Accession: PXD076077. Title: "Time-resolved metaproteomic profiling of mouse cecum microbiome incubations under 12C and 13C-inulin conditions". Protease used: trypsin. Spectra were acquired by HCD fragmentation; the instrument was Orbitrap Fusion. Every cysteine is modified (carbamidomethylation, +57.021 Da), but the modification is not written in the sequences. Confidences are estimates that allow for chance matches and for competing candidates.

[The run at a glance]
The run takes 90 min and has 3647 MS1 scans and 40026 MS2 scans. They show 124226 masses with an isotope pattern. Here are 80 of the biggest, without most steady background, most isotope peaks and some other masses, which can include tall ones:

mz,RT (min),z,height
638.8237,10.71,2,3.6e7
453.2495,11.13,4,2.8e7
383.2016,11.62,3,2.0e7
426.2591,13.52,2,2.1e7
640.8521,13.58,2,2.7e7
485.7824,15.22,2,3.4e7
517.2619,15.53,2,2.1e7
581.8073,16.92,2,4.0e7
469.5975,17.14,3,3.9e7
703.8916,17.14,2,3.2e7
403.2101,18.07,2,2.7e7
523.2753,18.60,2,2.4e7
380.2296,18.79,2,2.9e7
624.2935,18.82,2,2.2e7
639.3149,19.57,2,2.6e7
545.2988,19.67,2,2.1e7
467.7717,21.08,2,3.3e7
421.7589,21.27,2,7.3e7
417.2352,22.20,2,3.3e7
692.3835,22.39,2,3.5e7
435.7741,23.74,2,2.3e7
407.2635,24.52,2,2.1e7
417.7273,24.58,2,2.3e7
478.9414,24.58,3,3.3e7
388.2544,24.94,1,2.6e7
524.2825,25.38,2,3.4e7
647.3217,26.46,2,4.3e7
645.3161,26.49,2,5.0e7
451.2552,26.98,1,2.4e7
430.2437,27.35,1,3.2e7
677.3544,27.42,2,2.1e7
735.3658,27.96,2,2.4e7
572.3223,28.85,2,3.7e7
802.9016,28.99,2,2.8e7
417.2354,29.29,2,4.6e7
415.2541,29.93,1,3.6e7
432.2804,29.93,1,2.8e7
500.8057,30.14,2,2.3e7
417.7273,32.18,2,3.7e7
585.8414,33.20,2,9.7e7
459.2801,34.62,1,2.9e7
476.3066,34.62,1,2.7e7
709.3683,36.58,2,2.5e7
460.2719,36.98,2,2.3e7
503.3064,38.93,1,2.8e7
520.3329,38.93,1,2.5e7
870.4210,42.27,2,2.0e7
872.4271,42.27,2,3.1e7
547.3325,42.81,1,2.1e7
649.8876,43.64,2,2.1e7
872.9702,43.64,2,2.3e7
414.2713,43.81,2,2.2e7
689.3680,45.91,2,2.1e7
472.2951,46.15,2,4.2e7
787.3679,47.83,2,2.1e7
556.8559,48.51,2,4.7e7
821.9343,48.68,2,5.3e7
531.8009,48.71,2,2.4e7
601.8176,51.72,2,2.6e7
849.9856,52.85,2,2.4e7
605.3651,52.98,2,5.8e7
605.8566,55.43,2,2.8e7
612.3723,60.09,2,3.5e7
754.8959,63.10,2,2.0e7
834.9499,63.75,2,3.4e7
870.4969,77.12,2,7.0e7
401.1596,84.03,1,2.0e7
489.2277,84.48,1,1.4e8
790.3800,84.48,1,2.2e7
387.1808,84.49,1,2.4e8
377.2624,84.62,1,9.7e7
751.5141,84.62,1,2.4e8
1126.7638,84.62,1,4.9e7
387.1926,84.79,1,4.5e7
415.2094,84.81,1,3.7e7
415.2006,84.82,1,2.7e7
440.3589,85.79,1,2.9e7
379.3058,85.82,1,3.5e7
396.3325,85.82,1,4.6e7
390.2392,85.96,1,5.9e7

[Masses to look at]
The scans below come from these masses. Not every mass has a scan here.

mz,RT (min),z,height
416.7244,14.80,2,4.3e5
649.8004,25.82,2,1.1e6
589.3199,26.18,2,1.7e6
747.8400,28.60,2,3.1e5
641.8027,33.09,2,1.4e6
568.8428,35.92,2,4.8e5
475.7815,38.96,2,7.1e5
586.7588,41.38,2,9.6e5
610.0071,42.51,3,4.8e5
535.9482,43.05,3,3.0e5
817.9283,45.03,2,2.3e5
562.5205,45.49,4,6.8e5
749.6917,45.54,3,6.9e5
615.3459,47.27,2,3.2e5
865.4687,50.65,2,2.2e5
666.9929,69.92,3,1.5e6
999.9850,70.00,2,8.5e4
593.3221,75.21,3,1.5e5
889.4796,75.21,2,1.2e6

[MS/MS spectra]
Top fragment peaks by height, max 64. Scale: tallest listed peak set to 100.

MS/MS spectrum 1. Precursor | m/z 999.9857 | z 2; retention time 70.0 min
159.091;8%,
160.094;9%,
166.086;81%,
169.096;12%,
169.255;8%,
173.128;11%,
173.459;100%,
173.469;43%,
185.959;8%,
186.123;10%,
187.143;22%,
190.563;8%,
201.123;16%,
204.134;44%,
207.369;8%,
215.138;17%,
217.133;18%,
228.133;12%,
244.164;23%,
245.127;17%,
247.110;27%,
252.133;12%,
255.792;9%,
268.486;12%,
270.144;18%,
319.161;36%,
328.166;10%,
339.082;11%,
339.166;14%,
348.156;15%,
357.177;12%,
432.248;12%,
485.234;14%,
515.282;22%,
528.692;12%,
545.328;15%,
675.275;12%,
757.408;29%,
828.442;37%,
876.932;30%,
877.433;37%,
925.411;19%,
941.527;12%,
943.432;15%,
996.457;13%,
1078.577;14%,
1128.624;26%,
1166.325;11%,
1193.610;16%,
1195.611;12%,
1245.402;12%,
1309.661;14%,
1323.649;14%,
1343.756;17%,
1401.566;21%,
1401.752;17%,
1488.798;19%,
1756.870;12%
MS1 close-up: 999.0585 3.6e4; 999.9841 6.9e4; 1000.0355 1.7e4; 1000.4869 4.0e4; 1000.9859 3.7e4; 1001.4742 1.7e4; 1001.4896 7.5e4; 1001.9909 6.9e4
Best candidate: VM[+15.9949]PFWEDHIAPDLLDGK - 99%
Explained peaks:
Imm-W	159.091
y2-18	186.123
y2	204.134
b2	247.110
y3	319.161
y4	432.248
y5	545.328
internal-PFWED	675.275
y7	757.408
y8	828.442
y15^2+	876.932
y15^2+ iso1	877.433
y9	941.527
y10	1078.577
y11	1193.610

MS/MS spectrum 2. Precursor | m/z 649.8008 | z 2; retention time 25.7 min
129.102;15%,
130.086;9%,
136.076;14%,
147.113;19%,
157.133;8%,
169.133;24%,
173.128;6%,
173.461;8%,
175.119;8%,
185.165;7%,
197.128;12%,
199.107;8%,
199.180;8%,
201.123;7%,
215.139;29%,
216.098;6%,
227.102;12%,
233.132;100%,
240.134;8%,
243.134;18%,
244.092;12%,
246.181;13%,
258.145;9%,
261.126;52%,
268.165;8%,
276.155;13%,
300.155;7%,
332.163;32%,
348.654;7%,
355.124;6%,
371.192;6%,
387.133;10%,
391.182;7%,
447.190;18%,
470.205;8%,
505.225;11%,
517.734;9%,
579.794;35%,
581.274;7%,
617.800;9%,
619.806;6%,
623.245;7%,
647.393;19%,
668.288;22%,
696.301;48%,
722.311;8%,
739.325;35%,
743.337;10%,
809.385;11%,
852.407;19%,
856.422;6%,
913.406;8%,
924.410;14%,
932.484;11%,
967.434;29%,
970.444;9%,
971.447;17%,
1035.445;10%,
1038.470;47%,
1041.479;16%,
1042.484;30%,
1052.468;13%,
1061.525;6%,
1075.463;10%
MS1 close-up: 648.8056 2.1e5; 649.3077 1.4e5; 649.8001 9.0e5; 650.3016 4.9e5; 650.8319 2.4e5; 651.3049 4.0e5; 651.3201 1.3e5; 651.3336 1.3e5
Best candidate: M[+15.9949]LADIAYNDEK - 99%
Explained peaks:
y1-18	129.102
y1-17	130.086
Imm-Y	136.076
y1	147.113
b2-64	197.128
a2	233.132
y2-18	258.145
b2	261.126
b3-64	268.165
y2	276.155
internal-LAD	300.155
b3	332.163
internal-ADIA	371.192
y3	391.182
b4	447.190
y4	505.225
parent-64^2+	617.800
y5	668.288
y6	739.325
y7	852.407
y8	967.434
y9	1038.470

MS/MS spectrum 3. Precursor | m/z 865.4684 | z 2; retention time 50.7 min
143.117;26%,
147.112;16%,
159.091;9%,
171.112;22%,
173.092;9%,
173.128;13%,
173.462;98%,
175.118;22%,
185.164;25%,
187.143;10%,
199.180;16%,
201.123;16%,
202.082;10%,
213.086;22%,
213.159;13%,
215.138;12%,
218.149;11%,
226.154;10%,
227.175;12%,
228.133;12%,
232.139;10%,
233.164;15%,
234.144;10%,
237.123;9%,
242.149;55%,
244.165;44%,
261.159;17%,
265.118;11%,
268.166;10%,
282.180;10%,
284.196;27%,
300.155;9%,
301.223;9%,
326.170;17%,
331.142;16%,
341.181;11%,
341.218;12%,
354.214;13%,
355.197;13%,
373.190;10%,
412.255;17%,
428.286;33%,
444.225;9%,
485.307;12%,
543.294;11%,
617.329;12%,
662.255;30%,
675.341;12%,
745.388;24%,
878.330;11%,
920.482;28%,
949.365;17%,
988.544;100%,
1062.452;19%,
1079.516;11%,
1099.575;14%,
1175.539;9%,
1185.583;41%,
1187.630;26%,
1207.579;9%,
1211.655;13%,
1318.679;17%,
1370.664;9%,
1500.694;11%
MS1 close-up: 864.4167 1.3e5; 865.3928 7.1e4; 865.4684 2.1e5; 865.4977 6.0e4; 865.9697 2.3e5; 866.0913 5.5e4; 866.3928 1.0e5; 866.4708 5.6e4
Best candidate: AVIQMAQPGYSVLQPK - 99%
Explained peaks:
a2	143.117
y1	147.112
b2	171.112
y2-18	226.154
y2	244.165
b3	284.196
internal-QMA	331.142
internal-VIQ	341.218
y3-18	354.214
y3-17	355.197
internal-IQM	373.190
b4	412.255
internal-IQMA	444.225
y4	485.307
b5	543.294
internal-PGYSVL	617.329
y9	988.544
y10-17	1099.575
y11	1187.630
y12	1318.679

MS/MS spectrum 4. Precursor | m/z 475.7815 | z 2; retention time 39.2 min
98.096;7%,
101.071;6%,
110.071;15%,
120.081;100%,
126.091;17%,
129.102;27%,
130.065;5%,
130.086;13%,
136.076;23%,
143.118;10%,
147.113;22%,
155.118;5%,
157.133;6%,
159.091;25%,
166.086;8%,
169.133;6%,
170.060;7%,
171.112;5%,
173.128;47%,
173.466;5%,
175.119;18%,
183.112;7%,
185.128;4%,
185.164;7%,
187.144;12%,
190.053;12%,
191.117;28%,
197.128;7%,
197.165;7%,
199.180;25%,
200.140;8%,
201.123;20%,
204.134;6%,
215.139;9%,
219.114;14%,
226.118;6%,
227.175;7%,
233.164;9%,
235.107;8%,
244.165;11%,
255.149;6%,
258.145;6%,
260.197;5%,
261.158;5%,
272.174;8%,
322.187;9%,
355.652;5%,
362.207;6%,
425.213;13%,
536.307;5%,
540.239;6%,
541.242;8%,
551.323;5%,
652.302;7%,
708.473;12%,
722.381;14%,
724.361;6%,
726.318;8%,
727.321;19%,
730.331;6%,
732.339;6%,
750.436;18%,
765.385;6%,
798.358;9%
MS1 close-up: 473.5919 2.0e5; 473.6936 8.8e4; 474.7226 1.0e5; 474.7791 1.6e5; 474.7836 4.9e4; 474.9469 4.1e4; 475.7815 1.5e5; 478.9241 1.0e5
Best candidate: no confident match

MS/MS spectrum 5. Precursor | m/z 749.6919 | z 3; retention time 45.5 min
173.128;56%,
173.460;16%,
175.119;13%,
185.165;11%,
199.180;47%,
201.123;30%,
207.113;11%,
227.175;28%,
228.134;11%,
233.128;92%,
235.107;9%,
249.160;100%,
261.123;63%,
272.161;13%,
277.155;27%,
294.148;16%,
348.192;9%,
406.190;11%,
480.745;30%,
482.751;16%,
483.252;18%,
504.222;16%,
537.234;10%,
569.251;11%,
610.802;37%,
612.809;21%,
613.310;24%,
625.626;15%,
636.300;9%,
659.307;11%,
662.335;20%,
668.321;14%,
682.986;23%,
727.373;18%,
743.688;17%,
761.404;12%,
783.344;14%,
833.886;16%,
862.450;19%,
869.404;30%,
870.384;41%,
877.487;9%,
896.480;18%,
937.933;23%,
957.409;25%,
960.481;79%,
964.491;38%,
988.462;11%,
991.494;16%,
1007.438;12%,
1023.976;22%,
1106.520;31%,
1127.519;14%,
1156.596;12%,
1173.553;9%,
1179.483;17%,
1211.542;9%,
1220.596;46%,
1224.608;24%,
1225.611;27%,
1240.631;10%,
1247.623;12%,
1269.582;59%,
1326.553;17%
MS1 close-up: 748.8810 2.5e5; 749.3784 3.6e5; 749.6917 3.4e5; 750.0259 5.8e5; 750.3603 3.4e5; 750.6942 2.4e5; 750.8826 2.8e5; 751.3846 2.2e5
Best candidate: TVATHALNIFGDHSDVYACR - 99%
Explained peaks:
a2	173.128
y1	175.119
b2	201.123
b3	272.161
y3	406.190
y8^2+	504.222
y4	569.251
y17^3+	659.307
y5	668.321
y18^3+	682.986
parent-18^3+	743.688
y6	783.344
y14^2+	833.886
y15^2+	869.404
y7	870.384
y16^2+	937.933
y17^2+	988.462
y8	1007.438
y18^2+	1023.976
y10	1179.483
b12	1240.631
y11	1326.553
Looks chimeric with: YIPYPNLVQDM[+15.9949]K, 2+, precursor 748.88. Ions: b2 277.155, y2 294.148, y4 537.234, y5 636.300, y8 960.481, y10 1220.596

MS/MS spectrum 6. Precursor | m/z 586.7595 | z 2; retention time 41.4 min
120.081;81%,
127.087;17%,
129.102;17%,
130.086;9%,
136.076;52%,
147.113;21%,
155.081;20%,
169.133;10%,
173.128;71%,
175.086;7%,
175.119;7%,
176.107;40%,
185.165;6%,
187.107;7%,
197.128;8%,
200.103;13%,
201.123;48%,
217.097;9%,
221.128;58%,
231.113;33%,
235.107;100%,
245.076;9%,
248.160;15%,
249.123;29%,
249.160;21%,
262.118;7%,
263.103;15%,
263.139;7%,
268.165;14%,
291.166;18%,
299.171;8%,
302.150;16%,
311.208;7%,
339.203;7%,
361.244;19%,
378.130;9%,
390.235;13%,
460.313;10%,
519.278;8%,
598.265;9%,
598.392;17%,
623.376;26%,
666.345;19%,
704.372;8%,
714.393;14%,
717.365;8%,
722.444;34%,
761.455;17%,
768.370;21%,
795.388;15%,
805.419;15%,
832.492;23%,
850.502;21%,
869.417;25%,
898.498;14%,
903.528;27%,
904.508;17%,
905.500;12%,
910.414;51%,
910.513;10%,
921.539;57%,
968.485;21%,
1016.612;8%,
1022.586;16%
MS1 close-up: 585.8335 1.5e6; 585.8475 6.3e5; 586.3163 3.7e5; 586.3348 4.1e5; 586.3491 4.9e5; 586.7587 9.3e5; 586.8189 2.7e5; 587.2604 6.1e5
Best candidate: no peptide assigned
Several fragments fit a peptide of similar m/z: FTAQVYVLTK, 2+, precursor 585.33. Ions: y1 147.113, y2 248.160, b2 249.123, y3 361.244, y4 460.313, y5 623.376, y6 722.444, y7 850.502, y8 921.539, y9 1022.586

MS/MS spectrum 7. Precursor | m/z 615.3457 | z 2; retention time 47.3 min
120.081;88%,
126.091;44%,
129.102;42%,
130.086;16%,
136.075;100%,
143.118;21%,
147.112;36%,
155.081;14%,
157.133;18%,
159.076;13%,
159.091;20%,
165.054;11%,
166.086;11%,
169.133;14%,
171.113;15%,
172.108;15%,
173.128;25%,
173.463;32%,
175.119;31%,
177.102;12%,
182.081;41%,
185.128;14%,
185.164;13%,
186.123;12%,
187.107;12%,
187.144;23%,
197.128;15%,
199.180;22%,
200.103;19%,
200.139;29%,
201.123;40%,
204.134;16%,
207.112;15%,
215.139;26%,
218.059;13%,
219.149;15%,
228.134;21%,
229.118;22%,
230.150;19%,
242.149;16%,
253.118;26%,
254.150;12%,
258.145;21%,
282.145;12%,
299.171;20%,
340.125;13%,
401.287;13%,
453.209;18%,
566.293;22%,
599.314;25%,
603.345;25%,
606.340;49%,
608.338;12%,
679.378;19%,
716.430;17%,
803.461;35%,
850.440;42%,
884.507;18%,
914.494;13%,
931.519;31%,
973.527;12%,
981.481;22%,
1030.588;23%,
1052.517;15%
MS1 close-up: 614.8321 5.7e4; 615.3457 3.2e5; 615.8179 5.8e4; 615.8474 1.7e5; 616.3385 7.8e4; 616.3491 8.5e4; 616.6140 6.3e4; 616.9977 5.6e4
Best candidate: QAVQSISDLIR - 99%
Explained peaks:
a2	172.108
y1	175.119
b2	200.103
b3-17	282.145
b3	299.171
y3	401.287
y5	603.345
parent-18^2+	606.340
y6	716.430
y7	803.461
y8-17	914.494
y8	931.519
y9	1030.588

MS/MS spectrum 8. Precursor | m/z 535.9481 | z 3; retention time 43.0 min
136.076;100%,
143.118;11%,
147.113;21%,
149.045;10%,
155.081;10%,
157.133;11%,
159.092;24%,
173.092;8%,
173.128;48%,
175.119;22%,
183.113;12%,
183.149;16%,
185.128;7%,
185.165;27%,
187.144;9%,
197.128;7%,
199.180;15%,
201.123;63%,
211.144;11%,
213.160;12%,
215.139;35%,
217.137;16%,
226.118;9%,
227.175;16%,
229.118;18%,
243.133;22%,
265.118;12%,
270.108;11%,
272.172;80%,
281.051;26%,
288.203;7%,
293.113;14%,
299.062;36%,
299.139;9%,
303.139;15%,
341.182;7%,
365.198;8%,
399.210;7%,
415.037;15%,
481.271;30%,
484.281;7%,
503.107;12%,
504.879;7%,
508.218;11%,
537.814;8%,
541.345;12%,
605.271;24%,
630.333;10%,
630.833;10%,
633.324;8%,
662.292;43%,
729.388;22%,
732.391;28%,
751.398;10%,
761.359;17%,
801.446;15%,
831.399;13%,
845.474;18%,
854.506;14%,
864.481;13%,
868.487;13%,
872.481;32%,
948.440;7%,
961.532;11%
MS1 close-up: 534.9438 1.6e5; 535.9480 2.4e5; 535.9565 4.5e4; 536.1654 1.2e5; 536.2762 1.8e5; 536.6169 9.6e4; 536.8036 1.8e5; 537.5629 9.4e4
Best candidate: DKEFIVLVGPSGCGK - 50%; alternatively DKEFLVLVGPSGCGK - 50%
Leucine and isoleucine cannot be told apart here.
Explained peaks, taking the likeliest candidate:
y1	147.113
b2-18	226.118
y6^2+	303.139
y5	508.218
y6	605.271
b5	633.324
y7	662.292
b6	732.391
y8	761.359
b7	845.474

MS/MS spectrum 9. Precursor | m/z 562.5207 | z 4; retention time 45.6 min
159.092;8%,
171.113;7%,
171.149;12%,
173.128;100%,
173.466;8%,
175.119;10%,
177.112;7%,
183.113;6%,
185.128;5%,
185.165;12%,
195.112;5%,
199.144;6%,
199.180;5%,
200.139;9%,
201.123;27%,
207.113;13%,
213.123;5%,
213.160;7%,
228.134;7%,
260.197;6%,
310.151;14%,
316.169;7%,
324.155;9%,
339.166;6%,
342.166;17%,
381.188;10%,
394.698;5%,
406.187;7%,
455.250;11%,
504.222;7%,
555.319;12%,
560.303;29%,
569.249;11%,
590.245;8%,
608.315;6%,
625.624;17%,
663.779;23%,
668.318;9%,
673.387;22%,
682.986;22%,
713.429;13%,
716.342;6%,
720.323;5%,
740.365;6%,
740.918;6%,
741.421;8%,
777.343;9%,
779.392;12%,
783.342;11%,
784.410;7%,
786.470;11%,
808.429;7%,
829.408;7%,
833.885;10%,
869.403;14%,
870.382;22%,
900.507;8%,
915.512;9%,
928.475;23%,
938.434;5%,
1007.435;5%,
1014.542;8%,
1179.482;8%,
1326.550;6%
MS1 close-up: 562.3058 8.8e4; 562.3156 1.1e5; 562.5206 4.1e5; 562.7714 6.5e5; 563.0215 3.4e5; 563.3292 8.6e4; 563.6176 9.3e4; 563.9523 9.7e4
The same neutral mass as scan 5, in a different charge state and at about the same time. Recurring here: that scan's y7, y8, y8^2+, y10, y11, y14^2+, y15^2+ and y18^3+.
Best candidate: TVATHALNIFGDHSDVYACR - 99%
Explained peaks:
internal-VA	171.113
a2	173.128
y1	175.119
b2-18	183.113
internal-AL	185.128
internal-LN-28	200.139
b2	201.123
internal-LN	228.134
internal-ATH	310.151
internal-ATHA	381.188
y3	406.187
y8^2+	504.222
y4	569.249
y10^2+	590.245
y16^3+	625.624
y11^2+	663.779
y5	668.318
y18^3+	682.986
y12^2+	720.323
y13^2+	777.343
y6	783.342
b8	808.429
y14^2+	833.885
y15^2+	869.403
y7	870.382
y8	1007.435
y10	1179.482
y11	1326.550

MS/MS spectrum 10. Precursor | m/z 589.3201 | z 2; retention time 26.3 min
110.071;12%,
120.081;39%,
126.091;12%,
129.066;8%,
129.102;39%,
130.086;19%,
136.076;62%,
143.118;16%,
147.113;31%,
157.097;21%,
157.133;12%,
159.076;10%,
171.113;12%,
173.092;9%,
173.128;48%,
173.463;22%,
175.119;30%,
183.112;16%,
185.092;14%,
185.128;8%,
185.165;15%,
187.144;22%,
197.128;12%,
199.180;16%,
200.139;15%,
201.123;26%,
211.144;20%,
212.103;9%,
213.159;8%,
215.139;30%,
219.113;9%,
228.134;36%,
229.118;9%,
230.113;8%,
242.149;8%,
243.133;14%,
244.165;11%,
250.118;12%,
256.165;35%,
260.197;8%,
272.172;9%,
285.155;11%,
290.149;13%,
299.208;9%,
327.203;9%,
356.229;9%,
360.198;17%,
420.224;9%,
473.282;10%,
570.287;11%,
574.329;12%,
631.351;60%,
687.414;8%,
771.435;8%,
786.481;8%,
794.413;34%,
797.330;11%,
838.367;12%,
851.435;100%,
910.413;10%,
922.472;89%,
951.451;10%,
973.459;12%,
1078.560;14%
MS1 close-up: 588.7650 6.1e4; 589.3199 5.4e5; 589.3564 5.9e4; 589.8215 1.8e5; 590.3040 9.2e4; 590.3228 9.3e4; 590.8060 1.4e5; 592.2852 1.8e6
Best candidate: VGVAGYGTIGQR - 99%
Explained peaks:
internal-AG	129.066
a2	129.102
Imm-Y	136.076
internal-VA-28	143.118
b2	157.097
internal-GT	159.076
internal-VA	171.113
y1	175.119
internal-TI-28	187.144
internal-TI-18	197.128
internal-TI	215.139
internal-GVA	228.134
b3	256.165
internal-GVAG	285.155
a4	299.208
b4	327.203
y3	360.198
y4	473.282
y5	574.329
y6	631.351
y7	794.413
y8	851.435
y9	922.472
y11	1078.560

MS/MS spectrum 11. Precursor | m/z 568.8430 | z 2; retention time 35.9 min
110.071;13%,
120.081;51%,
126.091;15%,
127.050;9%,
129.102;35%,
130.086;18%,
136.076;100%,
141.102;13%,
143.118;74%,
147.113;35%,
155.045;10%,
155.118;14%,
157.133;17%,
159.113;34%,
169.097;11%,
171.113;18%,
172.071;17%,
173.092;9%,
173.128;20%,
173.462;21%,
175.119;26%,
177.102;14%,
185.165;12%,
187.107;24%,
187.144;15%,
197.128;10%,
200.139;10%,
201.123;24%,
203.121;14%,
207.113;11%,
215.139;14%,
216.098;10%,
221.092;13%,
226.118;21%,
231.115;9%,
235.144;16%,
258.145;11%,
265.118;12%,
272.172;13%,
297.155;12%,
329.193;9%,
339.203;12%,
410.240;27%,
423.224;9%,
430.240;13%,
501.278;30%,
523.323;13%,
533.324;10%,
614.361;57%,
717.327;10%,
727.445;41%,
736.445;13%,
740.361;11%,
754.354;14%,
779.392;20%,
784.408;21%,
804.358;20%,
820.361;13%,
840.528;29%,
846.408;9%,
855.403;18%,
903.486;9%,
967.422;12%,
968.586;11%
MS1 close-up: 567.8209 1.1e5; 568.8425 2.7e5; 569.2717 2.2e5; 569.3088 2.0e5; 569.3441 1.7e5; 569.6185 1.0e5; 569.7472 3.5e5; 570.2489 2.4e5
Best candidate: APQLIIATPGR - 99%
Explained peaks:
a2	141.102
b2	169.097
y1	175.119
b3	297.155
y3	329.193
internal-PQL	339.203
b4	410.240
y4	430.240
y5	501.278
b5	523.323
y10^2+	533.324
y6	614.361
y7	727.445
y8	840.528
y9	968.586

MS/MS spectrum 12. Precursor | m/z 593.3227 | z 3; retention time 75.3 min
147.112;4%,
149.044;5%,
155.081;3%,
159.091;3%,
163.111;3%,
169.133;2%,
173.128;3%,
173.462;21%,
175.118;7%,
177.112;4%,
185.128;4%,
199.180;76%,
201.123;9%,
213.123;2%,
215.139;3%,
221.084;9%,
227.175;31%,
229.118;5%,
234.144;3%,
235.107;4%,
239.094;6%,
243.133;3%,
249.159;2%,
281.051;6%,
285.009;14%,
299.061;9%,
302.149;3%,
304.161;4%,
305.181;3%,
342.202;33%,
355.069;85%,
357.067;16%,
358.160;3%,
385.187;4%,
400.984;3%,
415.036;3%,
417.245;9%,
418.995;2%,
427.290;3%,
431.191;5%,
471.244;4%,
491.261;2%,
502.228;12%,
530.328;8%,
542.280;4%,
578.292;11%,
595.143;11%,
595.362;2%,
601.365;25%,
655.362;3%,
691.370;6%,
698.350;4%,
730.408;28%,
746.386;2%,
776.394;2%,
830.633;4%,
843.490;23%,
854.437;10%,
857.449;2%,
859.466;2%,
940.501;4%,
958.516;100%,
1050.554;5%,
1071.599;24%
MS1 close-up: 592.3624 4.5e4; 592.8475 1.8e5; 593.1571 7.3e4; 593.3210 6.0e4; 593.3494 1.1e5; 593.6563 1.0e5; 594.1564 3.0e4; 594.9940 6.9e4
Best candidate: LIPGFEAPVYISWASK - 99%
Explained peaks:
y1	147.112
Imm-W	159.091
a2	199.180
b2	227.175
y2	234.144
internal-PGF	302.149
y3	305.181
internal-PGFE	431.191
y4	491.261
internal-PGFEA	502.228
y5	578.292
y6	691.370
internal-PVYISW	746.386
y14^2+	776.394
y7	854.437
y9	1050.554

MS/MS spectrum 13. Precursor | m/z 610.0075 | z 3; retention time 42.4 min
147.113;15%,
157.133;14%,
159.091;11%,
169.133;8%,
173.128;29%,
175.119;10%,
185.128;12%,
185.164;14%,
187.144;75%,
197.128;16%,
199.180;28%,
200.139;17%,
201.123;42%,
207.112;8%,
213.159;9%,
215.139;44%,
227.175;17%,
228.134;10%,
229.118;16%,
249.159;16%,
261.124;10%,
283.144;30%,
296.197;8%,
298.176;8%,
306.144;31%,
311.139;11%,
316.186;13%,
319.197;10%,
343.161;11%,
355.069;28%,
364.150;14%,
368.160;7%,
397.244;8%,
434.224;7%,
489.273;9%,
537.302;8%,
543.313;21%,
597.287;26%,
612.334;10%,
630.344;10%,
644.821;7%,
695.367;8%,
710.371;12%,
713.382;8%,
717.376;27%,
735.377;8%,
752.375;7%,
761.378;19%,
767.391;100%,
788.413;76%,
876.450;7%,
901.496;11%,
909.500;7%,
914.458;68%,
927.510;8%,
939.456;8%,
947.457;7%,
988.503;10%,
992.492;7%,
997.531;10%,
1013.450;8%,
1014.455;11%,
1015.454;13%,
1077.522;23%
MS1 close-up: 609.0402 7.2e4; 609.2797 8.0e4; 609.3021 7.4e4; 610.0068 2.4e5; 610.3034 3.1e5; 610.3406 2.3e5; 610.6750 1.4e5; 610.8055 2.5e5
Best candidate: TGGITISHLRFGDNPIK picked at isotope +2 - 40%
Explained peaks:
y1	147.113
b6	543.313
b7-18	612.334
b7	630.344
b14^2+	735.377

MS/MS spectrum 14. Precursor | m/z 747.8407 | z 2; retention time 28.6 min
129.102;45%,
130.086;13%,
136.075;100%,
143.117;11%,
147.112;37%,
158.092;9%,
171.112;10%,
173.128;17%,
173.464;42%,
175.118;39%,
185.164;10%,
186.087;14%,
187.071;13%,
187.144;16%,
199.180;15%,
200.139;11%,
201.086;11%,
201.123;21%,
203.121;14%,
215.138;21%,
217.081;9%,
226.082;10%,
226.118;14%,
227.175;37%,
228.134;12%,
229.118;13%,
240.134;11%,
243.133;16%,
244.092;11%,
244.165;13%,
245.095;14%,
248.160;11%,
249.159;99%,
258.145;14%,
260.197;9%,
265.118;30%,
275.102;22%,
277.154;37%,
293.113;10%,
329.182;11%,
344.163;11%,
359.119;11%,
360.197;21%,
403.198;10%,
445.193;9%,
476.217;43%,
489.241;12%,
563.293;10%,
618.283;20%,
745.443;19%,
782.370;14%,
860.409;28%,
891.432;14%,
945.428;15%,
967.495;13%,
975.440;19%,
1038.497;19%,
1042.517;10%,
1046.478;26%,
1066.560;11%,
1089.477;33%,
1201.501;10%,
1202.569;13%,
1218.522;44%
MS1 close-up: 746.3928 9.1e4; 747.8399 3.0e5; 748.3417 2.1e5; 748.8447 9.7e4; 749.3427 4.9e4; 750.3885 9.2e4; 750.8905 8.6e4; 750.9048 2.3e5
Best candidate: EYGVTYAQGYDTK - 99%
Explained peaks:
y1-18	129.102
y1-17	130.086
Imm-Y	136.075
y1	147.112
internal-GVT-18	240.134
y2	248.160
internal-GVT	258.145
a2	265.118
b2-18	275.102
b2	293.113
y7	782.370
y8	945.428
y9	1046.478
y11	1202.569

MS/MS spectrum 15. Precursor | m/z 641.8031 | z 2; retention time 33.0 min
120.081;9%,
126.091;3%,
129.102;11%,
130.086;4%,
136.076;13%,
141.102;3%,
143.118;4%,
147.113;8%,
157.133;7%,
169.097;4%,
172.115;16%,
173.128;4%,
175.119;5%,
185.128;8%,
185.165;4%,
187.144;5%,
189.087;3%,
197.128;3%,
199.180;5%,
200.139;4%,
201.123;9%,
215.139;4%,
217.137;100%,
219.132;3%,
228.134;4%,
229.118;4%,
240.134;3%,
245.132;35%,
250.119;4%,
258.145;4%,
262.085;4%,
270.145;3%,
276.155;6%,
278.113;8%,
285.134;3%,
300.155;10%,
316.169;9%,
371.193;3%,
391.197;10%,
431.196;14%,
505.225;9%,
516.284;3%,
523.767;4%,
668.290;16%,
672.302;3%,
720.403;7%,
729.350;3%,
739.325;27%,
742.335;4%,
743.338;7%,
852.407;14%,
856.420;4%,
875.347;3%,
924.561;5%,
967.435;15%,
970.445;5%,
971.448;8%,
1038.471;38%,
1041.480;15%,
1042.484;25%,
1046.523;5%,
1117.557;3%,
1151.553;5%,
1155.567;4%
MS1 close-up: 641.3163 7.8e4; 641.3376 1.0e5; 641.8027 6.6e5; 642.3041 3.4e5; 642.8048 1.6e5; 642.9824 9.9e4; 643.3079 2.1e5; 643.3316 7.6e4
Compared with scan 2, this peptide measures about 16.00 Da lighter. The peaks in common include scan 2's y1, y2, y4, y5, y6, y7, y8 and y9. Moved by the same mass: scan 2's b2 to 245.132, b3 to 316.169, b4 to 431.196.
Best candidate: MLADIAYNDEK - 99%
Explained peaks:
y1-18	129.102
y1-17	130.086
Imm-Y	136.076
y1	147.113
internal-LA-28	157.133
internal-LA	185.128
internal-DI-28	201.123
a2	217.137
internal-DI	229.118
b2	245.132
internal-YN-28	250.119
y2-18	258.145
y2	276.155
internal-YN	278.113
internal-LAD	300.155
b3	316.169
internal-ADIA	371.193
b4	431.196
y4	505.225
y5	668.290
y6	739.325
y7	852.407
y8	967.435
y9	1038.471
y10	1151.553

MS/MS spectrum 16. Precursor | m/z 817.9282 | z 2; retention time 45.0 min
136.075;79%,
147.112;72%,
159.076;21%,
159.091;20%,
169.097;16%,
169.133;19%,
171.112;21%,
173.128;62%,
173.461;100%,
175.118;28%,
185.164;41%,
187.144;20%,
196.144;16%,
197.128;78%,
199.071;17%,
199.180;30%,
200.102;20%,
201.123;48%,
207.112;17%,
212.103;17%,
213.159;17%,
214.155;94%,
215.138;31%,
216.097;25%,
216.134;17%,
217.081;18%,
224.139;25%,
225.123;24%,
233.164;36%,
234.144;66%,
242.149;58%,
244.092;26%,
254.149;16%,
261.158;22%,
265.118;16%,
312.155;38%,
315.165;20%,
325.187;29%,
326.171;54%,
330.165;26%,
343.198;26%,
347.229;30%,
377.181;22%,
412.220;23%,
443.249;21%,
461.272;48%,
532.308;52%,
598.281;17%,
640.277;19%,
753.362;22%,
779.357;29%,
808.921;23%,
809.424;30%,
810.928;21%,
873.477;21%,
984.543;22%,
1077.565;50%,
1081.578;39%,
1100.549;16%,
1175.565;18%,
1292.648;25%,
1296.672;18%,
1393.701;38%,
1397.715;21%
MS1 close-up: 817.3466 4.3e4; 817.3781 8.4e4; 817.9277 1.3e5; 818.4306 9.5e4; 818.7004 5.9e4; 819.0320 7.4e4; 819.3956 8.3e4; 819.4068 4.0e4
Best candidate: QLTSQGFNNIANLSK - 99%
Explained peaks:
y1	147.112
internal-LS-28	173.128
internal-LT-28	187.144
internal-LT-18	197.128
internal-LS	201.123
a2	214.155
internal-LT	215.138
internal-SQ	216.097
y2-18	216.134
b2-18	224.139
b2-17	225.123
y2	234.144
b2	242.149
internal-NLS	315.165
b3-18	325.187
b3-17	326.171
b3	343.198
y3	347.229
b4-18	412.220
y4	461.272
y5	532.308
b6-17	598.281
parent-18^2+	808.921
parent-18^2+ iso1	809.424
y8	873.477
y10	1077.565
y12	1292.648
y13	1393.701

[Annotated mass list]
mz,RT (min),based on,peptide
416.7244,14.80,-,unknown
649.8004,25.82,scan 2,M[+15.9949]LADIAYNDEK
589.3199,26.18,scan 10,VGVAGYGTIGQR
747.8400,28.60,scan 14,EYGVTYAQGYDTK
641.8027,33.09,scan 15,MLADIAYNDEK
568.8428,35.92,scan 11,APQLIIATPGR
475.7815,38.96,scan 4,unknown
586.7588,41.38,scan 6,unknown
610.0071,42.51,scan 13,TGGITISHLRFGDNPIK picked at isotope +2 (only a guess)
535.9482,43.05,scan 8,DKEFIVLVGPSGCGK (I or L uncertain)
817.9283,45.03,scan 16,QLTSQGFNNIANLSK
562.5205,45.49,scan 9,TVATHALNIFGDHSDVYACR
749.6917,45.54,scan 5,TVATHALNIFGDHSDVYACR
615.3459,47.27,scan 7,QAVQSISDLIR
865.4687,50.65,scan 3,AVIQMAQPGYSVLQPK
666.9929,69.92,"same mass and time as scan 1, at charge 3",VM[+15.9949]PFWEDHIAPDLLDGK
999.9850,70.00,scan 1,VM[+15.9949]PFWEDHIAPDLLDGK
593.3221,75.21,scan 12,LIPGFEAPVYISWASK
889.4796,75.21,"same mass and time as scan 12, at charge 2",LIPGFEAPVYISWASK